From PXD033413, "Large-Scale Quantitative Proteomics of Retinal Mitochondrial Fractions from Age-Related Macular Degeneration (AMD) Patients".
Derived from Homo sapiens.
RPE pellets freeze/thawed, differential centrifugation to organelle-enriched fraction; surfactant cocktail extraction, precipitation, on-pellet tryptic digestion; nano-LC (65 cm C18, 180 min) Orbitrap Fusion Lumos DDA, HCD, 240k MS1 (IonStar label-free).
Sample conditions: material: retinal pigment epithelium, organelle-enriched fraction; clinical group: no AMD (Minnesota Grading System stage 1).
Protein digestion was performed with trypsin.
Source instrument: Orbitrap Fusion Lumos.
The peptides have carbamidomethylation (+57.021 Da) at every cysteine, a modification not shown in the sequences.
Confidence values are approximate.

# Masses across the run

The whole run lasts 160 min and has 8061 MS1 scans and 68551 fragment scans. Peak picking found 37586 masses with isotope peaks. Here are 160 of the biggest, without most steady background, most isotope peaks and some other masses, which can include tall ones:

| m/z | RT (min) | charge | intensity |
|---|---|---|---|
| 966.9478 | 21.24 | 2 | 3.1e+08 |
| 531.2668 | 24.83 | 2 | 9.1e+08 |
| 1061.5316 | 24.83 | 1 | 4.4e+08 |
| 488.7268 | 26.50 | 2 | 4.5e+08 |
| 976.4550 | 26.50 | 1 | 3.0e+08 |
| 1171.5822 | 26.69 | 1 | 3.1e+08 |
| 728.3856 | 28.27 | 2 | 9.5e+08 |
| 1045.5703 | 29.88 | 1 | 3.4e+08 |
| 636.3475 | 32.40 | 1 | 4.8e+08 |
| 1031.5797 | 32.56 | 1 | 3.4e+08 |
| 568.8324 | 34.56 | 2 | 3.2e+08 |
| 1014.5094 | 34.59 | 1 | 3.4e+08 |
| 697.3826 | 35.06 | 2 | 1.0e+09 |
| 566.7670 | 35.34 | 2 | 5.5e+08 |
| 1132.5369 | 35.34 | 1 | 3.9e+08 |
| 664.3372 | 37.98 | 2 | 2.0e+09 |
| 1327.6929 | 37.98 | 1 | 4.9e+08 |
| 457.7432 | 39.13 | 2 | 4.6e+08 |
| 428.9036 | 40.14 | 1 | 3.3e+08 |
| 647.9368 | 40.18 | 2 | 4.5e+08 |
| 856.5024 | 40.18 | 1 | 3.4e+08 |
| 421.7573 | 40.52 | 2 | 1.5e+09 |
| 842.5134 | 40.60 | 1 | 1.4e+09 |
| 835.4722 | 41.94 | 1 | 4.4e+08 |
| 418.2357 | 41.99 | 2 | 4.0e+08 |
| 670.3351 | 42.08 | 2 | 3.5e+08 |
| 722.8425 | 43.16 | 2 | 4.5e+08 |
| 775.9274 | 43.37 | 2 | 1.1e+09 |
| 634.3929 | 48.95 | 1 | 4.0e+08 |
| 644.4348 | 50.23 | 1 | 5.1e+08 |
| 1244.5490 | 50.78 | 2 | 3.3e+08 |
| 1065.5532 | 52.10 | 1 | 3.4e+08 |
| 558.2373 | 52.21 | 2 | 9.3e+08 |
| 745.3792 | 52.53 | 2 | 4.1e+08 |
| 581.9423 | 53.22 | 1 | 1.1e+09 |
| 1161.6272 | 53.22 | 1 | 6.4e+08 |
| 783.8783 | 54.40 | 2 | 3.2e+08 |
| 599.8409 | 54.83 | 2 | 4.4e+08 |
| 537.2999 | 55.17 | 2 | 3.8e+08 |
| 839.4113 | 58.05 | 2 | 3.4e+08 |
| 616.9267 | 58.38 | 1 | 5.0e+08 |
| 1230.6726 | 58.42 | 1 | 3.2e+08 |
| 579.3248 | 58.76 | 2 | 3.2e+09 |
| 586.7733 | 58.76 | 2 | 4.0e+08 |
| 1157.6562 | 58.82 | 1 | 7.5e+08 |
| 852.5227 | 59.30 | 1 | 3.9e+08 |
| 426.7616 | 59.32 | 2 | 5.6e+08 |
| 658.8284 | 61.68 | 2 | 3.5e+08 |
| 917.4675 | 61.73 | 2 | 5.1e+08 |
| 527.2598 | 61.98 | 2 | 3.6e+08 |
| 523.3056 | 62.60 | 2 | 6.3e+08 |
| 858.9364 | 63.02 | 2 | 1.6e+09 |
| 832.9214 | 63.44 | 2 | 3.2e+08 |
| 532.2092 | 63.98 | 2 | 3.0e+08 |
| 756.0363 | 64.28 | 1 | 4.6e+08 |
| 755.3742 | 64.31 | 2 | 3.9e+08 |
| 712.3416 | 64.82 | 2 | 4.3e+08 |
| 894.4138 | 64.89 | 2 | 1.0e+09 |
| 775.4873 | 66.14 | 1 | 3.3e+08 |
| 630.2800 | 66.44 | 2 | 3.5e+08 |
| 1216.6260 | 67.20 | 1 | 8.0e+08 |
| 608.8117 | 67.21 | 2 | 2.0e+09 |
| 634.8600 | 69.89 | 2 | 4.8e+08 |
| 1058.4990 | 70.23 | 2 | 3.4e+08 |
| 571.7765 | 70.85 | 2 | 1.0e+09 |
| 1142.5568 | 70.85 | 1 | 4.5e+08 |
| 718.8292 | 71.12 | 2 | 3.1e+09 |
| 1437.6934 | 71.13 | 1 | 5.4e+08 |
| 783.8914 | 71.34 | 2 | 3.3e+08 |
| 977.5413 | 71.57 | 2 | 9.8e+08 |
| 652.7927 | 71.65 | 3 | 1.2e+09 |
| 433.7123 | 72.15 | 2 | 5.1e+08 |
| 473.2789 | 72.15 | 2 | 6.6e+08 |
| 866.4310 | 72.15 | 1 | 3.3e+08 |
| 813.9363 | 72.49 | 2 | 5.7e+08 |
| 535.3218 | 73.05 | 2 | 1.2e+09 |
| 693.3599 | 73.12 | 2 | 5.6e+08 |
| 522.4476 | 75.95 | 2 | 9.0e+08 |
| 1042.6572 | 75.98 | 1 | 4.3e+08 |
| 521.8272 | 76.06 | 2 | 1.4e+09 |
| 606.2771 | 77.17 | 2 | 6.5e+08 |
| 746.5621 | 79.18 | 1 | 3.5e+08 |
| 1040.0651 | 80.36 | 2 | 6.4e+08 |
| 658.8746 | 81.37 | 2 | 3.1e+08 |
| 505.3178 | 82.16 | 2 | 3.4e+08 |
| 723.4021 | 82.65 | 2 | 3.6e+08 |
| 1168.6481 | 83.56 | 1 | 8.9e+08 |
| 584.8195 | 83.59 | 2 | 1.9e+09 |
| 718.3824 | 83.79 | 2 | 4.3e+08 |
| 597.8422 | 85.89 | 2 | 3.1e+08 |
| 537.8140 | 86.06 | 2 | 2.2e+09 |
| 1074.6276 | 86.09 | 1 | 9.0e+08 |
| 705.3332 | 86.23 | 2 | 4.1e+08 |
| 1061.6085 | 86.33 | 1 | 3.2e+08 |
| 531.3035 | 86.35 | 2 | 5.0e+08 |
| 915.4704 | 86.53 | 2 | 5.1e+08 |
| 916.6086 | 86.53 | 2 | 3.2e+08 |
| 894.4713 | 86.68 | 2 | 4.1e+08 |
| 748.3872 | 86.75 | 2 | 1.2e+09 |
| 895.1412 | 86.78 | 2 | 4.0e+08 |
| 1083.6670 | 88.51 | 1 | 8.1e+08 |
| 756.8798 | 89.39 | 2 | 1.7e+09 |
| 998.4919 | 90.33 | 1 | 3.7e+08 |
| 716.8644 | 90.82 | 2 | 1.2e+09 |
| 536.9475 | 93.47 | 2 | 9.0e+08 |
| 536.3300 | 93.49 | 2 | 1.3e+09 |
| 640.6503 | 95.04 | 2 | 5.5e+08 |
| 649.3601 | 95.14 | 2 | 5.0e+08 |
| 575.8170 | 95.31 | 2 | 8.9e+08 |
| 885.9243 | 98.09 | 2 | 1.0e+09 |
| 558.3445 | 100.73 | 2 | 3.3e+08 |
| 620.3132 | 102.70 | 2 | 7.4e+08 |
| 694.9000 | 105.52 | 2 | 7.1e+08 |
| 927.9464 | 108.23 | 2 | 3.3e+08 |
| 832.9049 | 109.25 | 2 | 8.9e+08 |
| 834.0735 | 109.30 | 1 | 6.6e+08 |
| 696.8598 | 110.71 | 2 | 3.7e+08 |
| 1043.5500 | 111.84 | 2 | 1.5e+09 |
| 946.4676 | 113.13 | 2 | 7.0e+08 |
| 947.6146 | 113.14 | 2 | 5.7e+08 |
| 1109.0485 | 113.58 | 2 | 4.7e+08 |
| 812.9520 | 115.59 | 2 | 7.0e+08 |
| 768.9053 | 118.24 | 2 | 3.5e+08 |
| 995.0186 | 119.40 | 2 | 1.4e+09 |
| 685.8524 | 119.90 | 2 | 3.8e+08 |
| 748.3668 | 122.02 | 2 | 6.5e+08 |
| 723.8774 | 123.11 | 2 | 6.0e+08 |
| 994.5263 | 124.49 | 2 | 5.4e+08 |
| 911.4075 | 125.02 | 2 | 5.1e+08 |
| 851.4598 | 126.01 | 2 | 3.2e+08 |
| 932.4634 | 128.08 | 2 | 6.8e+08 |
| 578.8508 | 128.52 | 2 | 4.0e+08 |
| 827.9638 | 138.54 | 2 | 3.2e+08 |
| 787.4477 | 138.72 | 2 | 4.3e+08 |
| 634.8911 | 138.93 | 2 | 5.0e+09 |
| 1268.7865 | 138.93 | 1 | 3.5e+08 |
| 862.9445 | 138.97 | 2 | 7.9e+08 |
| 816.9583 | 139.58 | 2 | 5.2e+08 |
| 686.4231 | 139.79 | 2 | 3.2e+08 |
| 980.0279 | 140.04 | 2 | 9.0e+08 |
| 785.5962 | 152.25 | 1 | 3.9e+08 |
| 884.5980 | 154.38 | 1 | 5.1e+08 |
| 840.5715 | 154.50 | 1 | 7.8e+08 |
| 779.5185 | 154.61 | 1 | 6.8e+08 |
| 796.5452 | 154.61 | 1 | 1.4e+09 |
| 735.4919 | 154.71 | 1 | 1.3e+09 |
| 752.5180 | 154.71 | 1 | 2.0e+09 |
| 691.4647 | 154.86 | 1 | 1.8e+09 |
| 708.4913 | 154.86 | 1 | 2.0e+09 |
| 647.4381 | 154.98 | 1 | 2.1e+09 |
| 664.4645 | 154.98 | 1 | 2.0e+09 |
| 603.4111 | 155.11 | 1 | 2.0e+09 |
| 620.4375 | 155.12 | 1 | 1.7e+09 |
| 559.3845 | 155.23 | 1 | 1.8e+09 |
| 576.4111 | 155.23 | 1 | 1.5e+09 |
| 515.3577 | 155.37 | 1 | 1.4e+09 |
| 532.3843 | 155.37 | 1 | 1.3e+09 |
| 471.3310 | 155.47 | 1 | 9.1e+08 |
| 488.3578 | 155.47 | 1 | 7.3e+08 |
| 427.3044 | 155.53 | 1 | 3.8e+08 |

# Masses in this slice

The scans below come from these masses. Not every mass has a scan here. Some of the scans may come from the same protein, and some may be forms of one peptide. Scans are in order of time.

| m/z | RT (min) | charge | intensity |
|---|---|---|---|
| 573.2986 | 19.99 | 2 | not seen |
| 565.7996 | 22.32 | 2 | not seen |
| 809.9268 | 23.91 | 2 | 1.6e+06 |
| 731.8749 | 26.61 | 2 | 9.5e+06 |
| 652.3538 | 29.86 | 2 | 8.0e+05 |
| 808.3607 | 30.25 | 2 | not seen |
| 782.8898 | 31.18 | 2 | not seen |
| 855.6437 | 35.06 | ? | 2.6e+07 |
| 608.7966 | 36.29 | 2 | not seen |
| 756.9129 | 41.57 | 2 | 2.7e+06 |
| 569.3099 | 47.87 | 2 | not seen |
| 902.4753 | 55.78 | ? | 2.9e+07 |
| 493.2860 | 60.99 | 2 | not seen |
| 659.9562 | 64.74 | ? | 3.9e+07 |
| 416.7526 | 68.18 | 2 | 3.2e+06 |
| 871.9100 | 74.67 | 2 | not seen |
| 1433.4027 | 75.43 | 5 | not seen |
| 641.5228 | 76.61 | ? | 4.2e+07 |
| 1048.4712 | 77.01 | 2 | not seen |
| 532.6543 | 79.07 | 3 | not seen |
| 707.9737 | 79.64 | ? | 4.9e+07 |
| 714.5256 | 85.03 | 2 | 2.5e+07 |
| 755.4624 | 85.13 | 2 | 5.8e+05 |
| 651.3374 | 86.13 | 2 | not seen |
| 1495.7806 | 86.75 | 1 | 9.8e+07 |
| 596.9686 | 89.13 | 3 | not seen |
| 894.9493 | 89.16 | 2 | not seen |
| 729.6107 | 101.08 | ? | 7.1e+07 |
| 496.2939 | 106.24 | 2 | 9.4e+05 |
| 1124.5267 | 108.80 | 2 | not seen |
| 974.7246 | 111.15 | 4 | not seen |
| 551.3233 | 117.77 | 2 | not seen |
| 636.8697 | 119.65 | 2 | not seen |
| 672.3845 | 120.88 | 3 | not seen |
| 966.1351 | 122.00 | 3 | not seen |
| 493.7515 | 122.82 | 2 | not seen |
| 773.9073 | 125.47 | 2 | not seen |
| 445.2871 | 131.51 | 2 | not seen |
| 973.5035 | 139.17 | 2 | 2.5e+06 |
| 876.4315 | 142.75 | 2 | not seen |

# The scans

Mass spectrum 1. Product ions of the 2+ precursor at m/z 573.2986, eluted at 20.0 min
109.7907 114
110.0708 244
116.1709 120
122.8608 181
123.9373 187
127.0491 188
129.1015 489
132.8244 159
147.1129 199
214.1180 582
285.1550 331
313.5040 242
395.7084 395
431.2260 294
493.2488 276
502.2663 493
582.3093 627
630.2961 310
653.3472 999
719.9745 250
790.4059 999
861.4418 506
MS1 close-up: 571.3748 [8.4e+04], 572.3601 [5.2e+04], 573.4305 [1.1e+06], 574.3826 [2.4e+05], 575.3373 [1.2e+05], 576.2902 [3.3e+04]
Candidate sequences:
1) AAAAAHAAQAHR	99%
Source protein: Phosphatidylinositol 4-kinase type 2-alpha (PI4K2A, Q9BTU6)
Assigned peaks:
- 582.3093: y5
- 653.3472: y6
- 790.4059: y7
- 395.7084: y7²⁺
- 861.4418: y8
- 431.2260: y8²⁺
- 502.2663: y10²⁺
- 214.1180: b3
- 285.1550: b4
- 493.2488: b6
- 110.0708: imm(H)

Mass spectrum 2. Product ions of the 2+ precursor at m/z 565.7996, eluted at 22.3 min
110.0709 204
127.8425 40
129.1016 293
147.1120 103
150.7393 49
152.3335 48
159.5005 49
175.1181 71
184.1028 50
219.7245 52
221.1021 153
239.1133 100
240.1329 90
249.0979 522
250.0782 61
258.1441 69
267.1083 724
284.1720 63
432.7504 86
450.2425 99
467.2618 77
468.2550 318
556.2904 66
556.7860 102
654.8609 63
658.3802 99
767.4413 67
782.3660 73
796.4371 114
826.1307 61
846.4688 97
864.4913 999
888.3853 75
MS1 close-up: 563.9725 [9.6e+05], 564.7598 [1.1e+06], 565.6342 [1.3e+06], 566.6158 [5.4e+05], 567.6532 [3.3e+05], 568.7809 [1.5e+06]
Candidate sequences:
1) EHPTVVPSHK	99%
Source protein: Chloride channel CLIC-like protein 1 (CLCC1, Q96S66)
Assigned peaks:
- 147.1120: y1
- 284.1720: y2
- 468.2550: y4
- 767.4413: y7
- 864.4913: y8
- 432.7504: y8²⁺
- 267.1083: b2
- 129.1016: y1-H2O
- 450.2425: y4-H2O
- 249.0979: b2-H2O
- 239.1133: a2
- 110.0709: imm(H)

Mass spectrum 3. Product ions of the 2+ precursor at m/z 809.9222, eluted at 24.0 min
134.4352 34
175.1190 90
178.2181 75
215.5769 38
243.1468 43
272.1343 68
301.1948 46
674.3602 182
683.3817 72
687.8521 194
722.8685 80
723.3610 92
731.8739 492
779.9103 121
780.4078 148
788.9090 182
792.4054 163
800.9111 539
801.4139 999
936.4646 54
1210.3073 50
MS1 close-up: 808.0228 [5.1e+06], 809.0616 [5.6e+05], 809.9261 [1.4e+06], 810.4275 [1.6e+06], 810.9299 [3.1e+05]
Candidate sequences:
1) RDAGGPRPESPVPAGR	90%
Source protein: Phosphatidylserine synthase 2 (PTDSS2, Q9BVG9)
Assigned peaks:
- 175.1190: y1
- 683.3817: y7
- 674.3602: y14²⁺
- 731.8739: y15²⁺
- 272.1343: b2
- 936.4646: b9
- 722.8685: b15²⁺
- 723.3610: y15-NH3²⁺
- 800.9111: precursor-H2O²⁺
- 801.4139: precursor-NH3²⁺

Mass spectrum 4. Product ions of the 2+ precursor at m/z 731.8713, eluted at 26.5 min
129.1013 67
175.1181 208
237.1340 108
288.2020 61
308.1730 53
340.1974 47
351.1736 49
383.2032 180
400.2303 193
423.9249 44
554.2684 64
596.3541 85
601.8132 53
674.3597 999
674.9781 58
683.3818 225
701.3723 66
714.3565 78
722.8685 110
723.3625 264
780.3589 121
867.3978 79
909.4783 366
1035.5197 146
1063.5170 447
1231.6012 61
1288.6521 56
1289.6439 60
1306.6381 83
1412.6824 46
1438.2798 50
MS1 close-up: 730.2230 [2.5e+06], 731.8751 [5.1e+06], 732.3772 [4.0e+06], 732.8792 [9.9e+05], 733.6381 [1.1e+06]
Against scan 3, this peptide measures about 156.10 Da lighter. The peaks in common include that scan's y1, y7 and y14²⁺. Shifted by that mass: scan 3's b9 to 780.3589 (b8 here).
Candidate sequences:
1) DAGGPRPESPVPAGR	99%
Source protein: Phosphatidylserine synthase 2 (PTDSS2, Q9BVG9)
Assigned peaks:
- 175.1181: y1
- 400.2303: y4
- 596.3541: y6
- 683.3818: y7
- 909.4783: y9
- 674.3597: y14²⁺
- 554.2684: b6
- 780.3589: b8
- 867.3978: b9
- 1063.5170: b11
- 1231.6012: b13
- 383.2032: y4-NH3
- 601.8132: y12-NH3²⁺
- 1035.5197: a11
- 722.8685: precursor-H2O²⁺
- 723.3625: precursor-NH3²⁺

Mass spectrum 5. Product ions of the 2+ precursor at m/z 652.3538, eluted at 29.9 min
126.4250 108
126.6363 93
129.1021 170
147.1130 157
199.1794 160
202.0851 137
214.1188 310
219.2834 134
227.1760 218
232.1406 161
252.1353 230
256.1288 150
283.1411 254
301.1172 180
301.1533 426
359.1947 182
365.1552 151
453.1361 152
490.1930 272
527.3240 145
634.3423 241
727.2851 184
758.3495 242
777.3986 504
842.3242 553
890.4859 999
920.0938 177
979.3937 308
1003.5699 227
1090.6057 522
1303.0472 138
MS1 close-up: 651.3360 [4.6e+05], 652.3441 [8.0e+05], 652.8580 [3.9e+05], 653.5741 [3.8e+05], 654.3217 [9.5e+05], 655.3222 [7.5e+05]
Candidate sequences:
1) VNSIIIDNCKK	99%
Source protein: Adenylyl cyclase-associated protein 2 (CAP2, P40123)
Assigned peaks:
- 147.1130: y1
- 777.3986: y6
- 890.4859: y7
- 1003.5699: y8
- 1090.6057: y9
- 214.1188: b2
- 301.1533: b3
- 527.3240: b5
- 129.1021: y1-H2O
- 283.1411: b3-H2O
- 202.0851: internal-NS
- 227.1760: internal-II

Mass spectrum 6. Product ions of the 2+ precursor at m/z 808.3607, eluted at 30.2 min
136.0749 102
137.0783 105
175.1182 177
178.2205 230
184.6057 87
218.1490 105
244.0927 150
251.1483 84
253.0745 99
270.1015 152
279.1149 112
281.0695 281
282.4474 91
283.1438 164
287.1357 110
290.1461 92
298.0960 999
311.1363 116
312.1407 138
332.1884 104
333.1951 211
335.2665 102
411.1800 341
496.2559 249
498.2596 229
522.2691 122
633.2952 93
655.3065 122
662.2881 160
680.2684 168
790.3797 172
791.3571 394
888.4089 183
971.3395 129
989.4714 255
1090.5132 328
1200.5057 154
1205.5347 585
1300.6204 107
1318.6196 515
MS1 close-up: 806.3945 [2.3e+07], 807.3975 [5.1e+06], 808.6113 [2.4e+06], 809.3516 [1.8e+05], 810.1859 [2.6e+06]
Candidate sequences:
1) CHLDTTGTYTQYR	99%
Source protein: Integrin beta-4 (ITGB4, P16144)
Assigned peaks:
- 175.1182: y1
- 888.4089: y7
- 989.4714: y8
- 1090.5132: y9
- 1205.5347: y10
- 1318.6196: y11
- 298.0960: b2
- 411.1800: b3
- 1300.6204: y11-H2O
- 270.1015: a2
- 251.1483: internal-HL
- 136.0749: imm(Y)

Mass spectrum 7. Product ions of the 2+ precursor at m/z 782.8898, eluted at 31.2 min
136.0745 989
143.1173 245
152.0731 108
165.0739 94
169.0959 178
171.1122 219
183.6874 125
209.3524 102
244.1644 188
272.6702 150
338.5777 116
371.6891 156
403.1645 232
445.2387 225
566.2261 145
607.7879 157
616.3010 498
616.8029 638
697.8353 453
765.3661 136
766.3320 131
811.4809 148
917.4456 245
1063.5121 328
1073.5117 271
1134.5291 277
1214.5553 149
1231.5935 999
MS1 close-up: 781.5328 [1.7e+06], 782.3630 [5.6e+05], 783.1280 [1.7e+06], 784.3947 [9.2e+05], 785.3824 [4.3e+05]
Candidate sequences:
1) AVYPAFDKNNPSNK	90%
Source protein: Mineralization regulator ANKH (ANKH, Q9HCJ1)
Assigned peaks:
- 445.2387: y4
- 1063.5121: y9
- 1231.5935: y11
- 616.3010: y11²⁺
- 697.8353: y12²⁺
- 171.1122: b2
- 607.7879: y11-NH3²⁺
- 143.1173: a2
- 169.0959: internal-PA
- 136.0745: imm(Y)
- 616.8029: y11²⁺ 13C

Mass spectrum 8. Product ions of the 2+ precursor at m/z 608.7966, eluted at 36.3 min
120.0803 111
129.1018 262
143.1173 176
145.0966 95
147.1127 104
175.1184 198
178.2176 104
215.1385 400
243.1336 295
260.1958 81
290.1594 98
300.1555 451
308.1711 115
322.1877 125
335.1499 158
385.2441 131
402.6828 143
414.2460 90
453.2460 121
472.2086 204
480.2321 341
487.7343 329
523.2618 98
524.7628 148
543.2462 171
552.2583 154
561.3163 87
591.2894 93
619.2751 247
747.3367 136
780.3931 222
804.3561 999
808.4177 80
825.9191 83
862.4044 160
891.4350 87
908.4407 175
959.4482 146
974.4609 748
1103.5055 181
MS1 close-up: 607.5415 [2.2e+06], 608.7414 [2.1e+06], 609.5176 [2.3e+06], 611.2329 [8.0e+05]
Candidate sequences:
1) LEGIGQFHCR	99%
Source protein: Microtubule-actin cross-linking factor 1, isoforms 1/2/3/4/5 (MACF1, Q9UPN3)
Assigned peaks:
- 175.1184: y1
- 335.1499: y2
- 472.2086: y3
- 619.2751: y4
- 747.3367: y5
- 804.3561: y6
- 402.6828: y6²⁺
- 974.4609: y8
- 487.7343: y8²⁺
- 1103.5055: y9
- 552.2583: y9²⁺
- 243.1336: b2
- 300.1555: b3
- 543.2462: y9-H2O²⁺
- 215.1385: a2
- 120.0803: imm(F)

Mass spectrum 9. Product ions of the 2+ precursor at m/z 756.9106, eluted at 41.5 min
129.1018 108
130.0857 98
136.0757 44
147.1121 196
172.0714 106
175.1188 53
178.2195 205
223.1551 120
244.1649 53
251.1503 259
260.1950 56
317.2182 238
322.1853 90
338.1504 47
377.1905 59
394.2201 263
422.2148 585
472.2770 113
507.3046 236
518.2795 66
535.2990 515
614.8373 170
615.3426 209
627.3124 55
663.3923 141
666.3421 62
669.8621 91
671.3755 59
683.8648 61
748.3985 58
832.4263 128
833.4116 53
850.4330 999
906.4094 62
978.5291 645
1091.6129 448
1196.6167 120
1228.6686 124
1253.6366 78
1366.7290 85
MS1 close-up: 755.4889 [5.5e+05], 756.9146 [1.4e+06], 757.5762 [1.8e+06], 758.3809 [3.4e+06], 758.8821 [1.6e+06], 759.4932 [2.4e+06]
Candidate sequences:
1) GNIHLKPSFSDGLK	99%
Source protein: Integrin beta-4 (ITGB4, P16144)
Assigned peaks:
- 147.1121: y1
- 260.1950: y2
- 317.2182: y3
- 666.3421: y6
- 377.1905: y7²⁺
- 850.4330: y8
- 978.5291: y9
- 1091.6129: y10
- 1228.6686: y11
- 614.8373: y11²⁺
- 671.3755: y12²⁺
- 172.0714: b2
- 422.2148: b4
- 535.2990: b5
- 663.3923: b6
- 1196.6167: b11
- 1253.6366: b12
- 627.3124: b12²⁺
- 1366.7290: b13
- 683.8648: b13²⁺
- 129.1018: y1-H2O
- 130.0857: y1-NH3
- 832.4263: y8-H2O
- 833.4116: y8-NH3
- 518.2795: b5-NH3
- 394.2201: a4
- 507.3046: a5
- 748.3985: precursor-NH3²⁺
- 223.1551: internal-IH-CO
- 251.1503: internal-IH
- 615.3426: y11²⁺ 13C

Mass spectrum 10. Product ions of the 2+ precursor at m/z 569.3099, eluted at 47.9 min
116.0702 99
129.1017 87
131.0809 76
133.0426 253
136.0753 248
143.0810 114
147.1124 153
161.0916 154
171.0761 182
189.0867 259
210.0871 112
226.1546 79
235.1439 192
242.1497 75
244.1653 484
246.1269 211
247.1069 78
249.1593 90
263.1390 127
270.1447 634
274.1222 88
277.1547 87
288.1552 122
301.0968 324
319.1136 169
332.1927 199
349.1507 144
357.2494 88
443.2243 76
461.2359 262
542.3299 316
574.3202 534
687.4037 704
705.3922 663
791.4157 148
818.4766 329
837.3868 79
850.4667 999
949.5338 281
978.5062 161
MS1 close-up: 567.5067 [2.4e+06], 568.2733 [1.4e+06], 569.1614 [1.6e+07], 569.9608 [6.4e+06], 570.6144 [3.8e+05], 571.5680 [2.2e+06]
Candidate sequences:
1) STVYIIENAK	99%
Source protein: Phospholipid-transporting ATPase IG (ATP11C, Q8NB49)
Assigned peaks:
- 147.1124: y1
- 332.1927: y3
- 461.2359: y4
- 574.3202: y5
- 687.4037: y6
- 850.4667: y7
- 949.5338: y8
- 189.0867: b2
- 288.1552: b3
- 129.1017: y1-H2O
- 443.2243: y4-H2O
- 171.0761: b2-H2O
- 270.1447: b3-H2O
- 161.0916: a2
- 235.1439: internal-VY-CO
- 249.1593: internal-YI-CO
- 263.1390: internal-VY
- 277.1547: internal-YI
- 136.0753: imm(Y)

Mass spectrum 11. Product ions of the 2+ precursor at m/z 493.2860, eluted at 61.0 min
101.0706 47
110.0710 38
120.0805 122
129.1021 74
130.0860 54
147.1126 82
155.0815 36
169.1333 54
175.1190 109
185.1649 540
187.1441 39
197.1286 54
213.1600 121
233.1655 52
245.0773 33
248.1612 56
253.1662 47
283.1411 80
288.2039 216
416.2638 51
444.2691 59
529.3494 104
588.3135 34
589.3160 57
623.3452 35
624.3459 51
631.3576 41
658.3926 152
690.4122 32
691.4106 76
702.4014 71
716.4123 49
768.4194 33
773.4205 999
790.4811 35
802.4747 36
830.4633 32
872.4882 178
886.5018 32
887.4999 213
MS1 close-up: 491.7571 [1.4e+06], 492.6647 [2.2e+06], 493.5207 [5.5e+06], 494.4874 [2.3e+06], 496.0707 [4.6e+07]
Candidate sequences:
1) LVDELQLR	99%
Source protein: Rod outer segment membrane protein 1 (ROM1, Q03395)
Assigned peaks:
- 175.1190: y1
- 288.2039: y2
- 416.2638: y3
- 529.3494: y4
- 658.3926: y5
- 773.4205: y6
- 872.4882: y7
- 213.1600: b2
- 185.1649: a2
- 245.0773: internal-DE
- 101.0706: imm(Q)

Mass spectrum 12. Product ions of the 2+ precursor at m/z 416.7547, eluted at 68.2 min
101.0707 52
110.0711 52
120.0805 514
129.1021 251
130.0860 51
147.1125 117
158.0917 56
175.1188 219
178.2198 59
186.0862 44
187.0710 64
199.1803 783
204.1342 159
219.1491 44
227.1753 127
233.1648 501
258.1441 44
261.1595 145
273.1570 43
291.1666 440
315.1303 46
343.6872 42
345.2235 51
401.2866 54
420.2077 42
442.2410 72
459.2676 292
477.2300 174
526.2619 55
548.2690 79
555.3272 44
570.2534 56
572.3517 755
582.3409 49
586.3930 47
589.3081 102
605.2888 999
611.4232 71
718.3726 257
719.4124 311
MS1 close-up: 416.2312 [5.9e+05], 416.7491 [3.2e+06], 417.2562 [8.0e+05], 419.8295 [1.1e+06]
Candidate sequences:
1) LFINGLR	98%
Source protein: UDP-glucose:glycoprotein glucosyltransferase 2 (UGGT2, Q9NYU1) (or a close relative)
Assigned peaks:
- 175.1188: y1
- 345.2235: y3
- 459.2676: y4
- 572.3517: y5
- 719.4124: y6
- 261.1595: b2
- 158.0917: y1-NH3
- 442.2410: y4-NH3
- 555.3272: y5-NH3
- 233.1648: a2
- 120.0805: imm(F)

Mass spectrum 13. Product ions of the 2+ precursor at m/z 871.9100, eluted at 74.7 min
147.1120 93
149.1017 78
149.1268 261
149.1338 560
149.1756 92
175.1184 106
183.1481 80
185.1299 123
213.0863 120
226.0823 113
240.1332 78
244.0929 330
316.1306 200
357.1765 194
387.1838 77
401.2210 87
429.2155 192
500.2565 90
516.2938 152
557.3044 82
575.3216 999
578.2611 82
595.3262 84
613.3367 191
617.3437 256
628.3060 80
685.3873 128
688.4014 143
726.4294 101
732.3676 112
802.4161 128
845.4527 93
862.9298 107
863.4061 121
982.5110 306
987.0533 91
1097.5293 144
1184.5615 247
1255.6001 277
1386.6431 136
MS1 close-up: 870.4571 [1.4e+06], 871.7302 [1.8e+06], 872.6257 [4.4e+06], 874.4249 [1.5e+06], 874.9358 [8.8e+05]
Candidate sequences:
1) ENLMASDHLDTPMLR	99%
Source protein: Integrin beta-4 (ITGB4, P16144)
Assigned peaks:
- 175.1184: y1
- 516.2938: y4
- 617.3437: y5
- 732.3676: y6
- 845.4527: y7
- 982.5110: y8
- 1097.5293: y9
- 1184.5615: y10
- 1255.6001: y11
- 628.3060: y11²⁺
- 1386.6431: y12
- 244.0929: b2
- 357.1765: b3
- 226.0823: b2-H2O
- 863.4061: precursor-NH3²⁺

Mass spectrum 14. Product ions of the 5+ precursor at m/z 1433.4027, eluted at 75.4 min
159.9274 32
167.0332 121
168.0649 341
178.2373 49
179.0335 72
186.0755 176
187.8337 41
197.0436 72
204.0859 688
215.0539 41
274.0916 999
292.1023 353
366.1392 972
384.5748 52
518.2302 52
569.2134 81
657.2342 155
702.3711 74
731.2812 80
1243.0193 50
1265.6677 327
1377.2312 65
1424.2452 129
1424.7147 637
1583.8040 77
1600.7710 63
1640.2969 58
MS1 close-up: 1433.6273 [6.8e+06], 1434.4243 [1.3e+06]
Candidate sequences: no confident match

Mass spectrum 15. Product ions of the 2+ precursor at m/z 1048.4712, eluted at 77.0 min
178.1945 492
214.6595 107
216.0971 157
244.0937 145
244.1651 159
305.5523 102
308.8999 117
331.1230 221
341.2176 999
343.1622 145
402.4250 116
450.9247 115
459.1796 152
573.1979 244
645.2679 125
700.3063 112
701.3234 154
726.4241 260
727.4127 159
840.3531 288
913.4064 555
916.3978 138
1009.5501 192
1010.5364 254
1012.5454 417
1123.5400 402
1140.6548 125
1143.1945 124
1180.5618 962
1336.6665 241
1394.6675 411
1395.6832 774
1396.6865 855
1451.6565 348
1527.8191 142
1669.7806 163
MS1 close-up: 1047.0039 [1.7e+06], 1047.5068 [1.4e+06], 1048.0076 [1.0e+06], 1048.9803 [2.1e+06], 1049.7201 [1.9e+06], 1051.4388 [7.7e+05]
Candidate sequences:
1) SQDQWDGVGPLPDCAEPPK	99%
Source protein: Catenin delta-2 (CTNND2, Q9UQB3)
Assigned peaks:
- 244.1651: y2
- 341.2176: y3
- 701.3234: y6
- 913.4064: y8
- 1123.5400: y10
- 1180.5618: y11
- 1336.6665: y13
- 216.0971: b2
- 331.1230: b3
- 459.1796: b4
- 645.2679: b5
- 244.0937: internal-QD
- 573.1979: internal-PDCAE

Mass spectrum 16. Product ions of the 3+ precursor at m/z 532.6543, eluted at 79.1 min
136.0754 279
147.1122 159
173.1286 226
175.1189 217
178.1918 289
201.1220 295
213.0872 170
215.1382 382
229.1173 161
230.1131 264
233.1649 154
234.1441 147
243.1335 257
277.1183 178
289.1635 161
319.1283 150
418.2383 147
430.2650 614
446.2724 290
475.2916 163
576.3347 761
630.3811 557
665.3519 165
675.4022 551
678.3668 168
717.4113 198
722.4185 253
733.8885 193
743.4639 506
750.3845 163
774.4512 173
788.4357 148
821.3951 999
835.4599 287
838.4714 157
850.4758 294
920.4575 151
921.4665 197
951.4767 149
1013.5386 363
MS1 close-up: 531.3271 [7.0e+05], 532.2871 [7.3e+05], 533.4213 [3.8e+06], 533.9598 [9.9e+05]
Candidate sequences:
1) WKQPLTVIVTPVSK	90%
Source protein: E3 ubiquitin-protein ligase Itchy homolog (ITCH, Q96J02)
Assigned peaks:
- 147.1122: y1
- 234.1441: y2
- 430.2650: y4
- 630.3811: y6
- 743.4639: y7

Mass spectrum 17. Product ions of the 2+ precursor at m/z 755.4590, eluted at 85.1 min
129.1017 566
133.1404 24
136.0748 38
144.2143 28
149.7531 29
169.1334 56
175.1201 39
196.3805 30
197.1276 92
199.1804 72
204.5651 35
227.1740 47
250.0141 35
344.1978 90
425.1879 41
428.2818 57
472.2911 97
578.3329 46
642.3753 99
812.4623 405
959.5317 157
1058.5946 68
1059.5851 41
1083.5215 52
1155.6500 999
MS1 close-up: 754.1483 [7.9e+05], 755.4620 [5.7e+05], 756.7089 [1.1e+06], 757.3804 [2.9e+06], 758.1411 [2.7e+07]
Candidate sequences:
1) LLKPVFPGSVPSIR	99%
Source protein: UDP-glucose:glycoprotein glucosyltransferase 2 (UGGT2, Q9NYU1)
Assigned peaks:
- 175.1201: y1
- 472.2911: y4
- 812.4623: y8
- 959.5317: y9
- 1058.5946: y10
- 1155.6500: y11
- 578.3329: y11²⁺
- 642.3753: y12²⁺
- 227.1740: b2
- 199.1804: a2
- 169.1334: internal-PV-CO
- 197.1276: internal-PV
- 344.1978: internal-PVF

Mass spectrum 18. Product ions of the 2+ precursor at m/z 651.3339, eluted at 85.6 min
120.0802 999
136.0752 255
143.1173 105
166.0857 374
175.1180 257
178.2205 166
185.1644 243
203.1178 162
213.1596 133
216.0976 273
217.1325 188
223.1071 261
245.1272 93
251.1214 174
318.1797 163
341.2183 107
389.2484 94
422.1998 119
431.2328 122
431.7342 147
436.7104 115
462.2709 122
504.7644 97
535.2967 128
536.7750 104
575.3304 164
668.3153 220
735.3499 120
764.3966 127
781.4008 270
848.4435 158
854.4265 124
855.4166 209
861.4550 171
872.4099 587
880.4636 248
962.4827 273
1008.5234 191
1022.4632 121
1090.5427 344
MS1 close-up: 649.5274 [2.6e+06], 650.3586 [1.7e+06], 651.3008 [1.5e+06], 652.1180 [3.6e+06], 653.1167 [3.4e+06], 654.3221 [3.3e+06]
Candidate sequences:
1) FPSAQHLVQAGF	99%
Source protein: Bestrophin-1 (BEST1, O76090)
Assigned peaks:
- 166.0857: y1
- 223.1071: y2
- 422.1998: y4
- 245.1272: b2
- 668.3153: b6
- 781.4008: b7
- 880.4636: b8
- 1008.5234: b9
- 504.7644: b9²⁺
- 431.7342: b8-H2O²⁺
- 217.1325: a2
- 341.2183: internal-LVQ
- 120.0802: imm(F)

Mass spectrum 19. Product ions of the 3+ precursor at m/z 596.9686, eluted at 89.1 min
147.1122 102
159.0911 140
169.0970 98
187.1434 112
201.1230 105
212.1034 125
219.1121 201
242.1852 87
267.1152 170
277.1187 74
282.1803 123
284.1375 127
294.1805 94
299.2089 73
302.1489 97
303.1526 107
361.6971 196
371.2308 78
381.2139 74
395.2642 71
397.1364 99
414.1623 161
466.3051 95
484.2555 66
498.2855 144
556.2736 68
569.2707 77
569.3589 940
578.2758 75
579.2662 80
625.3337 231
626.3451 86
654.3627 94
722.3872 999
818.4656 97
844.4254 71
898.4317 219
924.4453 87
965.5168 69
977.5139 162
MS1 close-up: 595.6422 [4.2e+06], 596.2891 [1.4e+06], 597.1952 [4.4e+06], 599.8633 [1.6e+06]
Candidate sequences:
1) LKEPWPNSDPPFSFK	99%
Source protein: Integrin beta-4 (ITGB4, P16144)
Assigned peaks:
- 147.1122: y1
- 294.1805: y2
- 381.2139: y3
- 625.3337: y5
- 722.3872: y6
- 361.6971: y6²⁺
- 924.4453: y8
- 242.1852: b2
- 371.2308: b3
- 654.3627: b5
- 414.1623: internal-PNSD
- 159.0911: imm(W)

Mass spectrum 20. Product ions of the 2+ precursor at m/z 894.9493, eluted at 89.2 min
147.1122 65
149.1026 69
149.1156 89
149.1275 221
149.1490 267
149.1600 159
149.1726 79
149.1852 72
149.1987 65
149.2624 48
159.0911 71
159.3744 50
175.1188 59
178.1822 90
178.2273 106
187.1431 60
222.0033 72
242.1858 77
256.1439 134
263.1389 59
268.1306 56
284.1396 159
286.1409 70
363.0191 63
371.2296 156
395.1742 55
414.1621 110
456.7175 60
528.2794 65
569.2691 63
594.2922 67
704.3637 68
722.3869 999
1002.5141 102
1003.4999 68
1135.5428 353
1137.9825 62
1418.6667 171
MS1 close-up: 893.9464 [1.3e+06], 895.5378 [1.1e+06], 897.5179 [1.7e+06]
The same neutral mass as scan 19, in a different charge state and at about the same time. Recurring here: that scan's b2, b3, y1 and y6.
Candidate sequences:
1) LKEPWPNSDPPFSFK	90%
Source protein: Integrin beta-4 (ITGB4, P16144)
Assigned peaks:
- 147.1122: y1
- 528.2794: y4
- 722.3869: y6
- 1135.5428: y10
- 1418.6667: y12
- 242.1858: b2
- 371.2296: b3
- 704.3637: y6-H2O
- 256.1439: internal-PW-CO
- 284.1396: internal-PW
- 414.1621: internal-PNSD
- 159.0911: imm(W)

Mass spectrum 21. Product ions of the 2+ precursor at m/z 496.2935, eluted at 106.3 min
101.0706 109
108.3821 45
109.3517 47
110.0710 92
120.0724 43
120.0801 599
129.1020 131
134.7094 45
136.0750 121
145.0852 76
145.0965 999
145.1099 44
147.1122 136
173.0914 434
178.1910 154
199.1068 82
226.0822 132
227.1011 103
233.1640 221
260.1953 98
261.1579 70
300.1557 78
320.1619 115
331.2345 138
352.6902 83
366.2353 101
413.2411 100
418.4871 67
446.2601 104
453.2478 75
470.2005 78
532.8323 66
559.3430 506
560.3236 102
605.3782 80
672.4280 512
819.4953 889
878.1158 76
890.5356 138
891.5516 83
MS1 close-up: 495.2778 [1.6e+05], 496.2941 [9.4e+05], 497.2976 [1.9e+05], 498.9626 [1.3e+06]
Candidate sequences:
1) TAFILGSGLL	95%
Source protein: Fatty acid hydroxylase domain-containing protein 2 (FAXDC2, Q96IV6)
Assigned peaks:
- 446.2601: y5
- 559.3430: y6
- 672.4280: y7
- 819.4953: y8
- 890.5356: y9
- 173.0914: b2
- 320.1619: b3
- 145.0965: a2
- 233.1640: internal-FI-CO
- 261.1579: internal-FI
- 120.0801: imm(F)

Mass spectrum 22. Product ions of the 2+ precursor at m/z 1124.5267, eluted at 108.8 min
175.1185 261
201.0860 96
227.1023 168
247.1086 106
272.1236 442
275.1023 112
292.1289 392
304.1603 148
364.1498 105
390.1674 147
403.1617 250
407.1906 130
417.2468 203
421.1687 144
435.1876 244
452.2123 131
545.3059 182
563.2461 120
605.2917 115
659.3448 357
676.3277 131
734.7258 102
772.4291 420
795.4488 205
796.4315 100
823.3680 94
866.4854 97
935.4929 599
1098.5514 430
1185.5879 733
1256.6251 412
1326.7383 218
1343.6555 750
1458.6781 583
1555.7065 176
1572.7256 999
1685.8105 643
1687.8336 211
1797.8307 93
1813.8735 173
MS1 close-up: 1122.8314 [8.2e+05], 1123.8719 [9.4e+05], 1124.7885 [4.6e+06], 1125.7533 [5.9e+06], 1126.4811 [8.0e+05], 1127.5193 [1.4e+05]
Candidate sequences:
1) AAEYQLNDSASYYLNQLER	99%
Source protein: Guanine nucleotide-binding protein G(t) subunit alpha-2 (GNAT2, P19087)
Assigned peaks:
- 175.1185: y1
- 304.1603: y2
- 417.2468: y3
- 545.3059: y4
- 659.3448: y5
- 772.4291: y6
- 935.4929: y7
- 1098.5514: y8
- 1185.5879: y9
- 1256.6251: y10
- 1343.6555: y11
- 1458.6781: y12
- 1572.7256: y13
- 1685.8105: y14
- 1813.8735: y15
- 272.1236: b3
- 435.1876: b4
- 563.2461: b5
- 676.3277: b6
- 1555.7065: y13-NH3
- 407.1906: a4
- 201.0860: internal-AE
- 292.1289: internal-YQ
- 364.1498: internal-AEY
- 403.1617: internal-EYQ-H2O
- 421.1687: internal-EYQ

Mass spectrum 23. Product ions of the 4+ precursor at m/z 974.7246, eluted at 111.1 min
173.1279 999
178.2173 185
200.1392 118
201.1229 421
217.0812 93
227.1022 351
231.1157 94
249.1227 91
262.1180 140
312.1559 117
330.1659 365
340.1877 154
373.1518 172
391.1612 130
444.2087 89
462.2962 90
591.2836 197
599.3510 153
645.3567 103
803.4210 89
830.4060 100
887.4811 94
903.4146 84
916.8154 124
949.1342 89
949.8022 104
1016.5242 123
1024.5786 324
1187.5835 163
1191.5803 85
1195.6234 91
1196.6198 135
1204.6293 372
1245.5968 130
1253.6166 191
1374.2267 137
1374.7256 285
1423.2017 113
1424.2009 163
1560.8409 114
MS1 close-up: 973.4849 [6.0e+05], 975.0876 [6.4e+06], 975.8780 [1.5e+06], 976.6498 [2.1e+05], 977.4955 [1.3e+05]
Candidate sequences:
1) TVEFNLTDMPEIPENHLKEPLEQS[+79.9663]PTNIHTTLK	85%
Source protein: Bestrophin-1 (BEST1, O76090)
Assigned peaks:
- 462.2962: y4
- 599.3510: y5
- 1024.5786: y9
- 1191.5803: y10
- 1253.6166: y21²⁺
- 1423.2017: y24²⁺
- 949.1342: y24³⁺
- 201.1229: b2
- 330.1659: b3
- 591.2836: b5
- 1560.8409: y14-H3PO4
- 1204.6293: y21-H3PO4²⁺
- 1374.2267: y24-H3PO4²⁺
- 312.1559: b3-H2O
- 903.4146: b8-NH3
- 173.1279: a2
- 217.0812: internal-TD
- 227.1022: internal-PE
- 262.1180: internal-FN
- 340.1877: internal-PEI
- 373.1518: internal-EFN-H2O
- 391.1612: internal-EFN
- 444.2087: internal-NLTD
- 1374.7256: y24-H3PO4²⁺ 13C

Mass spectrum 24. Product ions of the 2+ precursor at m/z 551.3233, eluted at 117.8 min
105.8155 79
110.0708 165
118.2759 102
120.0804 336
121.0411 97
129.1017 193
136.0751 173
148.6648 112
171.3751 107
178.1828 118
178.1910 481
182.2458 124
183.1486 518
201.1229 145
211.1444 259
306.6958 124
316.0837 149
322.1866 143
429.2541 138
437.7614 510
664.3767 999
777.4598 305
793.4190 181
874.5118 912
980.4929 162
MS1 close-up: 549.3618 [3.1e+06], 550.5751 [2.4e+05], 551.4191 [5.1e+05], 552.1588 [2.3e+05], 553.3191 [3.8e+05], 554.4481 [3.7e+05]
Candidate sequences:
1) GGLPITQLFR	90%
Source protein: AP-1 complex subunit gamma-like 2 (AP1G2, O75843)
Assigned peaks:
- 322.1866: y2
- 664.3767: y5
- 777.4598: y6
- 874.5118: y7
- 437.7614: y7²⁺
- 183.1486: internal-LP-CO
- 211.1444: internal-LP
- 120.0804: imm(F)

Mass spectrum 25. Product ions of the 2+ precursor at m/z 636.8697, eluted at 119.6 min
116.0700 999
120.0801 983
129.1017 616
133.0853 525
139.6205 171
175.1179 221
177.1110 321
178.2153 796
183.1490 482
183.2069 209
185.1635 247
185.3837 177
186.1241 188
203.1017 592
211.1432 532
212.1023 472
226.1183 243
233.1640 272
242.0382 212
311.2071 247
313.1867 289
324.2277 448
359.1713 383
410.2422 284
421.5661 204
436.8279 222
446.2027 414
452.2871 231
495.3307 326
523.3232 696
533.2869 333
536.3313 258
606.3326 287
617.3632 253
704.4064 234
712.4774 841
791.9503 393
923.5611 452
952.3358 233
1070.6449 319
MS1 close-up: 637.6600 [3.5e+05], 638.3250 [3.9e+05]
Candidate sequences:
1) FLKPIIPNFSP	90%
Source protein: Protocadherin beta-16 (PCDHB16, Q9NRJ7)
Assigned peaks:
- 116.0700: y1
- 203.1017: y2
- 712.4774: b6
- 923.5611: b8
- 1070.6449: b9
- 446.2027: y4-H2O
- 233.1640: a2
- 324.2277: internal-PII
- 359.1713: internal-PNF
- 120.0801: imm(F)

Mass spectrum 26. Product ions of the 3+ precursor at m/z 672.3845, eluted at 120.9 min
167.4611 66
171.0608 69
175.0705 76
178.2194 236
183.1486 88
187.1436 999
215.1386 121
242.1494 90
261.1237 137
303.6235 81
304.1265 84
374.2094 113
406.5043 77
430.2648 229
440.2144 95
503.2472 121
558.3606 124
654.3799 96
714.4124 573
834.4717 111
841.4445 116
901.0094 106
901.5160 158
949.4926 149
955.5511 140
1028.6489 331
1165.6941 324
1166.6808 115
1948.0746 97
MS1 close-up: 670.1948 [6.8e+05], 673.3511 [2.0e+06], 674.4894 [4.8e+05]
Candidate sequences:
1) TISSIQEDLPFLLKPSVK	60%
Source protein: Protocadherin beta-16 (PCDHB16, Q9NRJ7), if the peptide is right
Assigned peaks:
- 430.2648: y4
- 558.3606: y5
- 1028.6489: y9
- 901.0094: y16²⁺
- 215.1386: b2
- 187.1436: a2
- 901.5160: y16²⁺ 13C

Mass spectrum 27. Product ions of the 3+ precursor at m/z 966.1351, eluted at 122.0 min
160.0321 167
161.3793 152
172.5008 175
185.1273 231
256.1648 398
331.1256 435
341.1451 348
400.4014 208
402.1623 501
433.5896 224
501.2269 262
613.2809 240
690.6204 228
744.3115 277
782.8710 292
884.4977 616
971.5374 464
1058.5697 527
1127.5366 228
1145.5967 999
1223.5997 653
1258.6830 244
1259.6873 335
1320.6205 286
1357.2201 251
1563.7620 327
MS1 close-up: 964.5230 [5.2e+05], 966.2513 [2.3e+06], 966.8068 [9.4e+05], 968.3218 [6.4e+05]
Candidate sequences:
1) TNDAVDGATESAELTYISSSPDEIALVK	90%
Source protein: Phospholipid-transporting ATPase IG (ATP11C, Q8NB49)
Assigned peaks:
- 884.4977: y8
- 971.5374: y9
- 1058.5697: y10
- 1145.5967: y11
- 1258.6830: y12
- 331.1256: b3
- 402.1623: b4
- 501.2269: b5
- 744.3115: b8
- 185.1273: internal-IA
- 1259.6873: y12 13C

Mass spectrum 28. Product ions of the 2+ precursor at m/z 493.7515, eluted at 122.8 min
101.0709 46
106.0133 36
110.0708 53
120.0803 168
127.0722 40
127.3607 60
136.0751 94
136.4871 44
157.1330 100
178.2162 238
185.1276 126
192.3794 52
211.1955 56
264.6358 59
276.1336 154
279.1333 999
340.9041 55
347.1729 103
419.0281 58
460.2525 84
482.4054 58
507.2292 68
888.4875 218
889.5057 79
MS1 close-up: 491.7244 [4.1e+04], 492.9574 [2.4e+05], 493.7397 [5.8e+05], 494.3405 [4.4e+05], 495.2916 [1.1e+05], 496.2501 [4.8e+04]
Candidate sequences:
1) IAFQFTPY	55%
Source protein: Phosphatidylserine synthase 2 (PTDSS2, Q9BVG9), if the peptide is right
Assigned peaks:
- 279.1333: y2
- 185.1276: b2
- 460.2525: b4
- 157.1330: a2
- 276.1336: internal-FQ
- 347.1729: internal-AFQ
- 101.0709: imm(Q)
- 120.0803: imm(F)
- 136.0751: imm(Y)

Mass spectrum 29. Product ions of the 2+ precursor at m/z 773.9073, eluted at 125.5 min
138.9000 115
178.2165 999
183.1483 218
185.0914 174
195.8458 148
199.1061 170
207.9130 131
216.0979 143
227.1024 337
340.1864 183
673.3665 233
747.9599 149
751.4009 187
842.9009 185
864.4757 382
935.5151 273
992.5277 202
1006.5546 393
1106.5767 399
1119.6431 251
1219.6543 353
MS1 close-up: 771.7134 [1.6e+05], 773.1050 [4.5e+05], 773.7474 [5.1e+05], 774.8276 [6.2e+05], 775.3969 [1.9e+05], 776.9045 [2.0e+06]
Candidate sequences:
1) SNPELAAIFESIQK	60%
2) SNPELAALFESIQK	30%
Source protein: Cullin-associated NEDD8-dissociated protein 1 (CAND1, Q86VP6) (or a close relative)
Assigned peaks (best match):
- 751.4009: y6
- 864.4757: y7
- 935.5151: y8
- 1006.5546: y9
- 1119.6431: y10
- 673.3665: y12²⁺
- 340.1864: internal-PEL

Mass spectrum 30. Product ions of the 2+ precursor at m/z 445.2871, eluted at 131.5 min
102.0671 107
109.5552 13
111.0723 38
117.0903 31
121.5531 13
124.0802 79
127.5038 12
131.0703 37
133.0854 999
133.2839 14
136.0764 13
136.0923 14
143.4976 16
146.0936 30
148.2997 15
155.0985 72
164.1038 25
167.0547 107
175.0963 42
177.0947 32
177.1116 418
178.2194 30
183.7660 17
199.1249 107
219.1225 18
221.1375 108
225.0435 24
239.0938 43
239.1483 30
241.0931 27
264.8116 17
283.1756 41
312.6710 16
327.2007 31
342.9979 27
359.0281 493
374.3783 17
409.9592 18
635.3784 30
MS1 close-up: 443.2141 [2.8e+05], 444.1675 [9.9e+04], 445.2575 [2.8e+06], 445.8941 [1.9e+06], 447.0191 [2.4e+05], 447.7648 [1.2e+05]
Candidate sequences: no confident match

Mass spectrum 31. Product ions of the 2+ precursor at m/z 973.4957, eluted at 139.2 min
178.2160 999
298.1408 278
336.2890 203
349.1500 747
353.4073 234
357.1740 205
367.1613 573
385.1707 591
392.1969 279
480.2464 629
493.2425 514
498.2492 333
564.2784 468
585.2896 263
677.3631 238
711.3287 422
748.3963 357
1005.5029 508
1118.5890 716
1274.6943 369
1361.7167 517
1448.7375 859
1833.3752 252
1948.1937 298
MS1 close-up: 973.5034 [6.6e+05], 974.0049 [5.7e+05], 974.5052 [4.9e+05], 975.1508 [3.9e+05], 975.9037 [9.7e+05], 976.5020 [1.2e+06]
Candidate sequences:
1) [-17.0265]-QVSSLSSGVIQEALATNMK	99%
Source protein: Microtubule-actin cross-linking factor 1, isoforms 1/2/3/4/5 (MACF1, Q9UPN3)
Assigned peaks:
- 392.1969: y3
- 493.2425: y4
- 564.2784: y5
- 677.3631: y6
- 748.3963: y7
- 1005.5029: y9
- 1118.5890: y10
- 1274.6943: y12
- 1361.7167: y13
- 1448.7375: y14
- 298.1408: b3
- 385.1707: b4
- 498.2492: b5
- 585.2896: b6
- 367.1613: b4-H2O
- 480.2464: b5-H2O
- 711.3287: b8-H2O
- 357.1740: a4

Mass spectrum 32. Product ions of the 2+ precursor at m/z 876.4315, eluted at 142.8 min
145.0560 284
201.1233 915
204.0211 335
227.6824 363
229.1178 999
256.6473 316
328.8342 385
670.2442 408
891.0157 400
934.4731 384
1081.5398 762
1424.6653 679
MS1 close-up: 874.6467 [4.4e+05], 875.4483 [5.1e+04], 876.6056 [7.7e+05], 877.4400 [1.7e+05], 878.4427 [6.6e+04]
Candidate sequences:
1) DLVDDIFTVTEDEIK	90%
Source protein: Serine racemase (SRR, Q9GZT4)
Assigned peaks:
- 934.4731: y8
- 1081.5398: y9
- 1424.6653: y12
- 229.1178: b2
- 201.1233: a2

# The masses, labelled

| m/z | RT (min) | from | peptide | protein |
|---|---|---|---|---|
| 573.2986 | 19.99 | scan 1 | AAAAAHAAQAHR | PI4K2A |
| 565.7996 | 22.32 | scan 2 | EHPTVVPSHK | CLCC1 |
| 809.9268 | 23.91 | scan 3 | RDAGGPRPESPVPAGR | PTDSS2 |
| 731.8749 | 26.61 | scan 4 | DAGGPRPESPVPAGR | PTDSS2 |
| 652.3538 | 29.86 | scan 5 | VNSIIIDNCKK | CAP2 |
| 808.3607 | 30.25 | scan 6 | CHLDTTGTYTQYR | ITGB4 |
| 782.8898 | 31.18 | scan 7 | AVYPAFDKNNPSNK | ANKH |
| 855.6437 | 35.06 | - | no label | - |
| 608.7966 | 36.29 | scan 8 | LEGIGQFHCR | MACF1 |
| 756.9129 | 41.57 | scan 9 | GNIHLKPSFSDGLK | ITGB4 |
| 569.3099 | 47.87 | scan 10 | STVYIIENAK | ATP11C |
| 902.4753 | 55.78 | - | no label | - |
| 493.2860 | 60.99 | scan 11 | LVDELQLR | ROM1 |
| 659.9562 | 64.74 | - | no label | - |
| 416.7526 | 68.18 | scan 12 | LFINGLR | UGGT2 (or a close relative) |
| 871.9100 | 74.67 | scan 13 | ENLMASDHLDTPMLR | ITGB4 |
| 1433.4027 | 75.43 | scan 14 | no label | - |
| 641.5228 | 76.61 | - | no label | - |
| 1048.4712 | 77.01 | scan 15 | SQDQWDGVGPLPDCAEPPK | CTNND2 |
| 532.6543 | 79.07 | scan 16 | WKQPLTVIVTPVSK | ITCH |
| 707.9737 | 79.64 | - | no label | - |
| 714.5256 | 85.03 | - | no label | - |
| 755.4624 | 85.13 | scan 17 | LLKPVFPGSVPSIR | UGGT2 |
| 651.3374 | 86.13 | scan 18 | FPSAQHLVQAGF | BEST1 |
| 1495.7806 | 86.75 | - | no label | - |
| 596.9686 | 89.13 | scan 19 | LKEPWPNSDPPFSFK | ITGB4 |
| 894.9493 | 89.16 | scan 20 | LKEPWPNSDPPFSFK | ITGB4 |
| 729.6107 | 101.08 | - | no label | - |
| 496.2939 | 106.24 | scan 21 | TAFILGSGLL | FAXDC2 |
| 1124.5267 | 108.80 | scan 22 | AAEYQLNDSASYYLNQLER | GNAT2 |
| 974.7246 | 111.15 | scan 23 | TVEFNLTDMPEIPENHLKEPLEQS[+79.9663]PTNIHTTLK | BEST1 |
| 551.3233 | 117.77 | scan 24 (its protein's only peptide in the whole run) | GGLPITQLFR | AP1G2 (rests on one peptide) |
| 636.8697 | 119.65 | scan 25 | FLKPIIPNFSP | PCDHB16 |
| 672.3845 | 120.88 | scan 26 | TISSIQEDLPFLLKPSVK (uncertain) | PCDHB16, if the peptide is right |
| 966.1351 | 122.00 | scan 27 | TNDAVDGATESAELTYISSSPDEIALVK | ATP11C |
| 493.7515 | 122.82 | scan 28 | IAFQFTPY (uncertain) | PTDSS2, if the peptide is right |
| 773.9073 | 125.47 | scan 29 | SNPELAAIFESIQK (I or L uncertain) | CAND1 (or a close relative) |
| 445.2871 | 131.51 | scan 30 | no label | - |
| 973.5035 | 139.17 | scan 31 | [-17.0265]-QVSSLSSGVIQEALATNMK | MACF1 |
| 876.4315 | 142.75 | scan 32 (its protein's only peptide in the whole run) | DLVDDIFTVTEDEIK | SRR (rests on one peptide) |

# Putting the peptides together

- Scans 3 and 4: 2 peptides of Phosphatidylserine synthase 2 (PTDSS2, Q9BVG9). These scans cover residues 7-22 of its 487 residues. Scan 28 may belong here too.
- Scans 6, 9, 13, 19 and 20: 4 peptides of Integrin beta-4 (ITGB4, P16144). These scans cover residues 190-204, 288-300, 432-445 and 766-780 of its 1822 residues.
- Scans 8 and 31: 2 peptides of Microtubule-actin cross-linking factor 1, isoforms 1/2/3/4/5 (MACF1, Q9UPN3). These scans cover residues 4139-4157 and 5123-5132 of its 7388 residues.
- Scans 10 and 27: 2 peptides of Phospholipid-transporting ATPase IG (ATP11C, Q8NB49). These scans cover residues 126-135 and 479-506 of its 1132 residues.
- Scans 12 and 17: 2 peptides of UDP-glucose:glycoprotein glucosyltransferase 2 (UGGT2, Q9NYU1). These scans cover residues 379-385 and 466-479 of its 1516 residues. 1 of the peptides could also come from a close relative.
- Scans 18 and 23: 2 peptides of Bestrophin-1 (BEST1, O76090). These scans cover residues 151-162 and 536-568 of its 585 residues.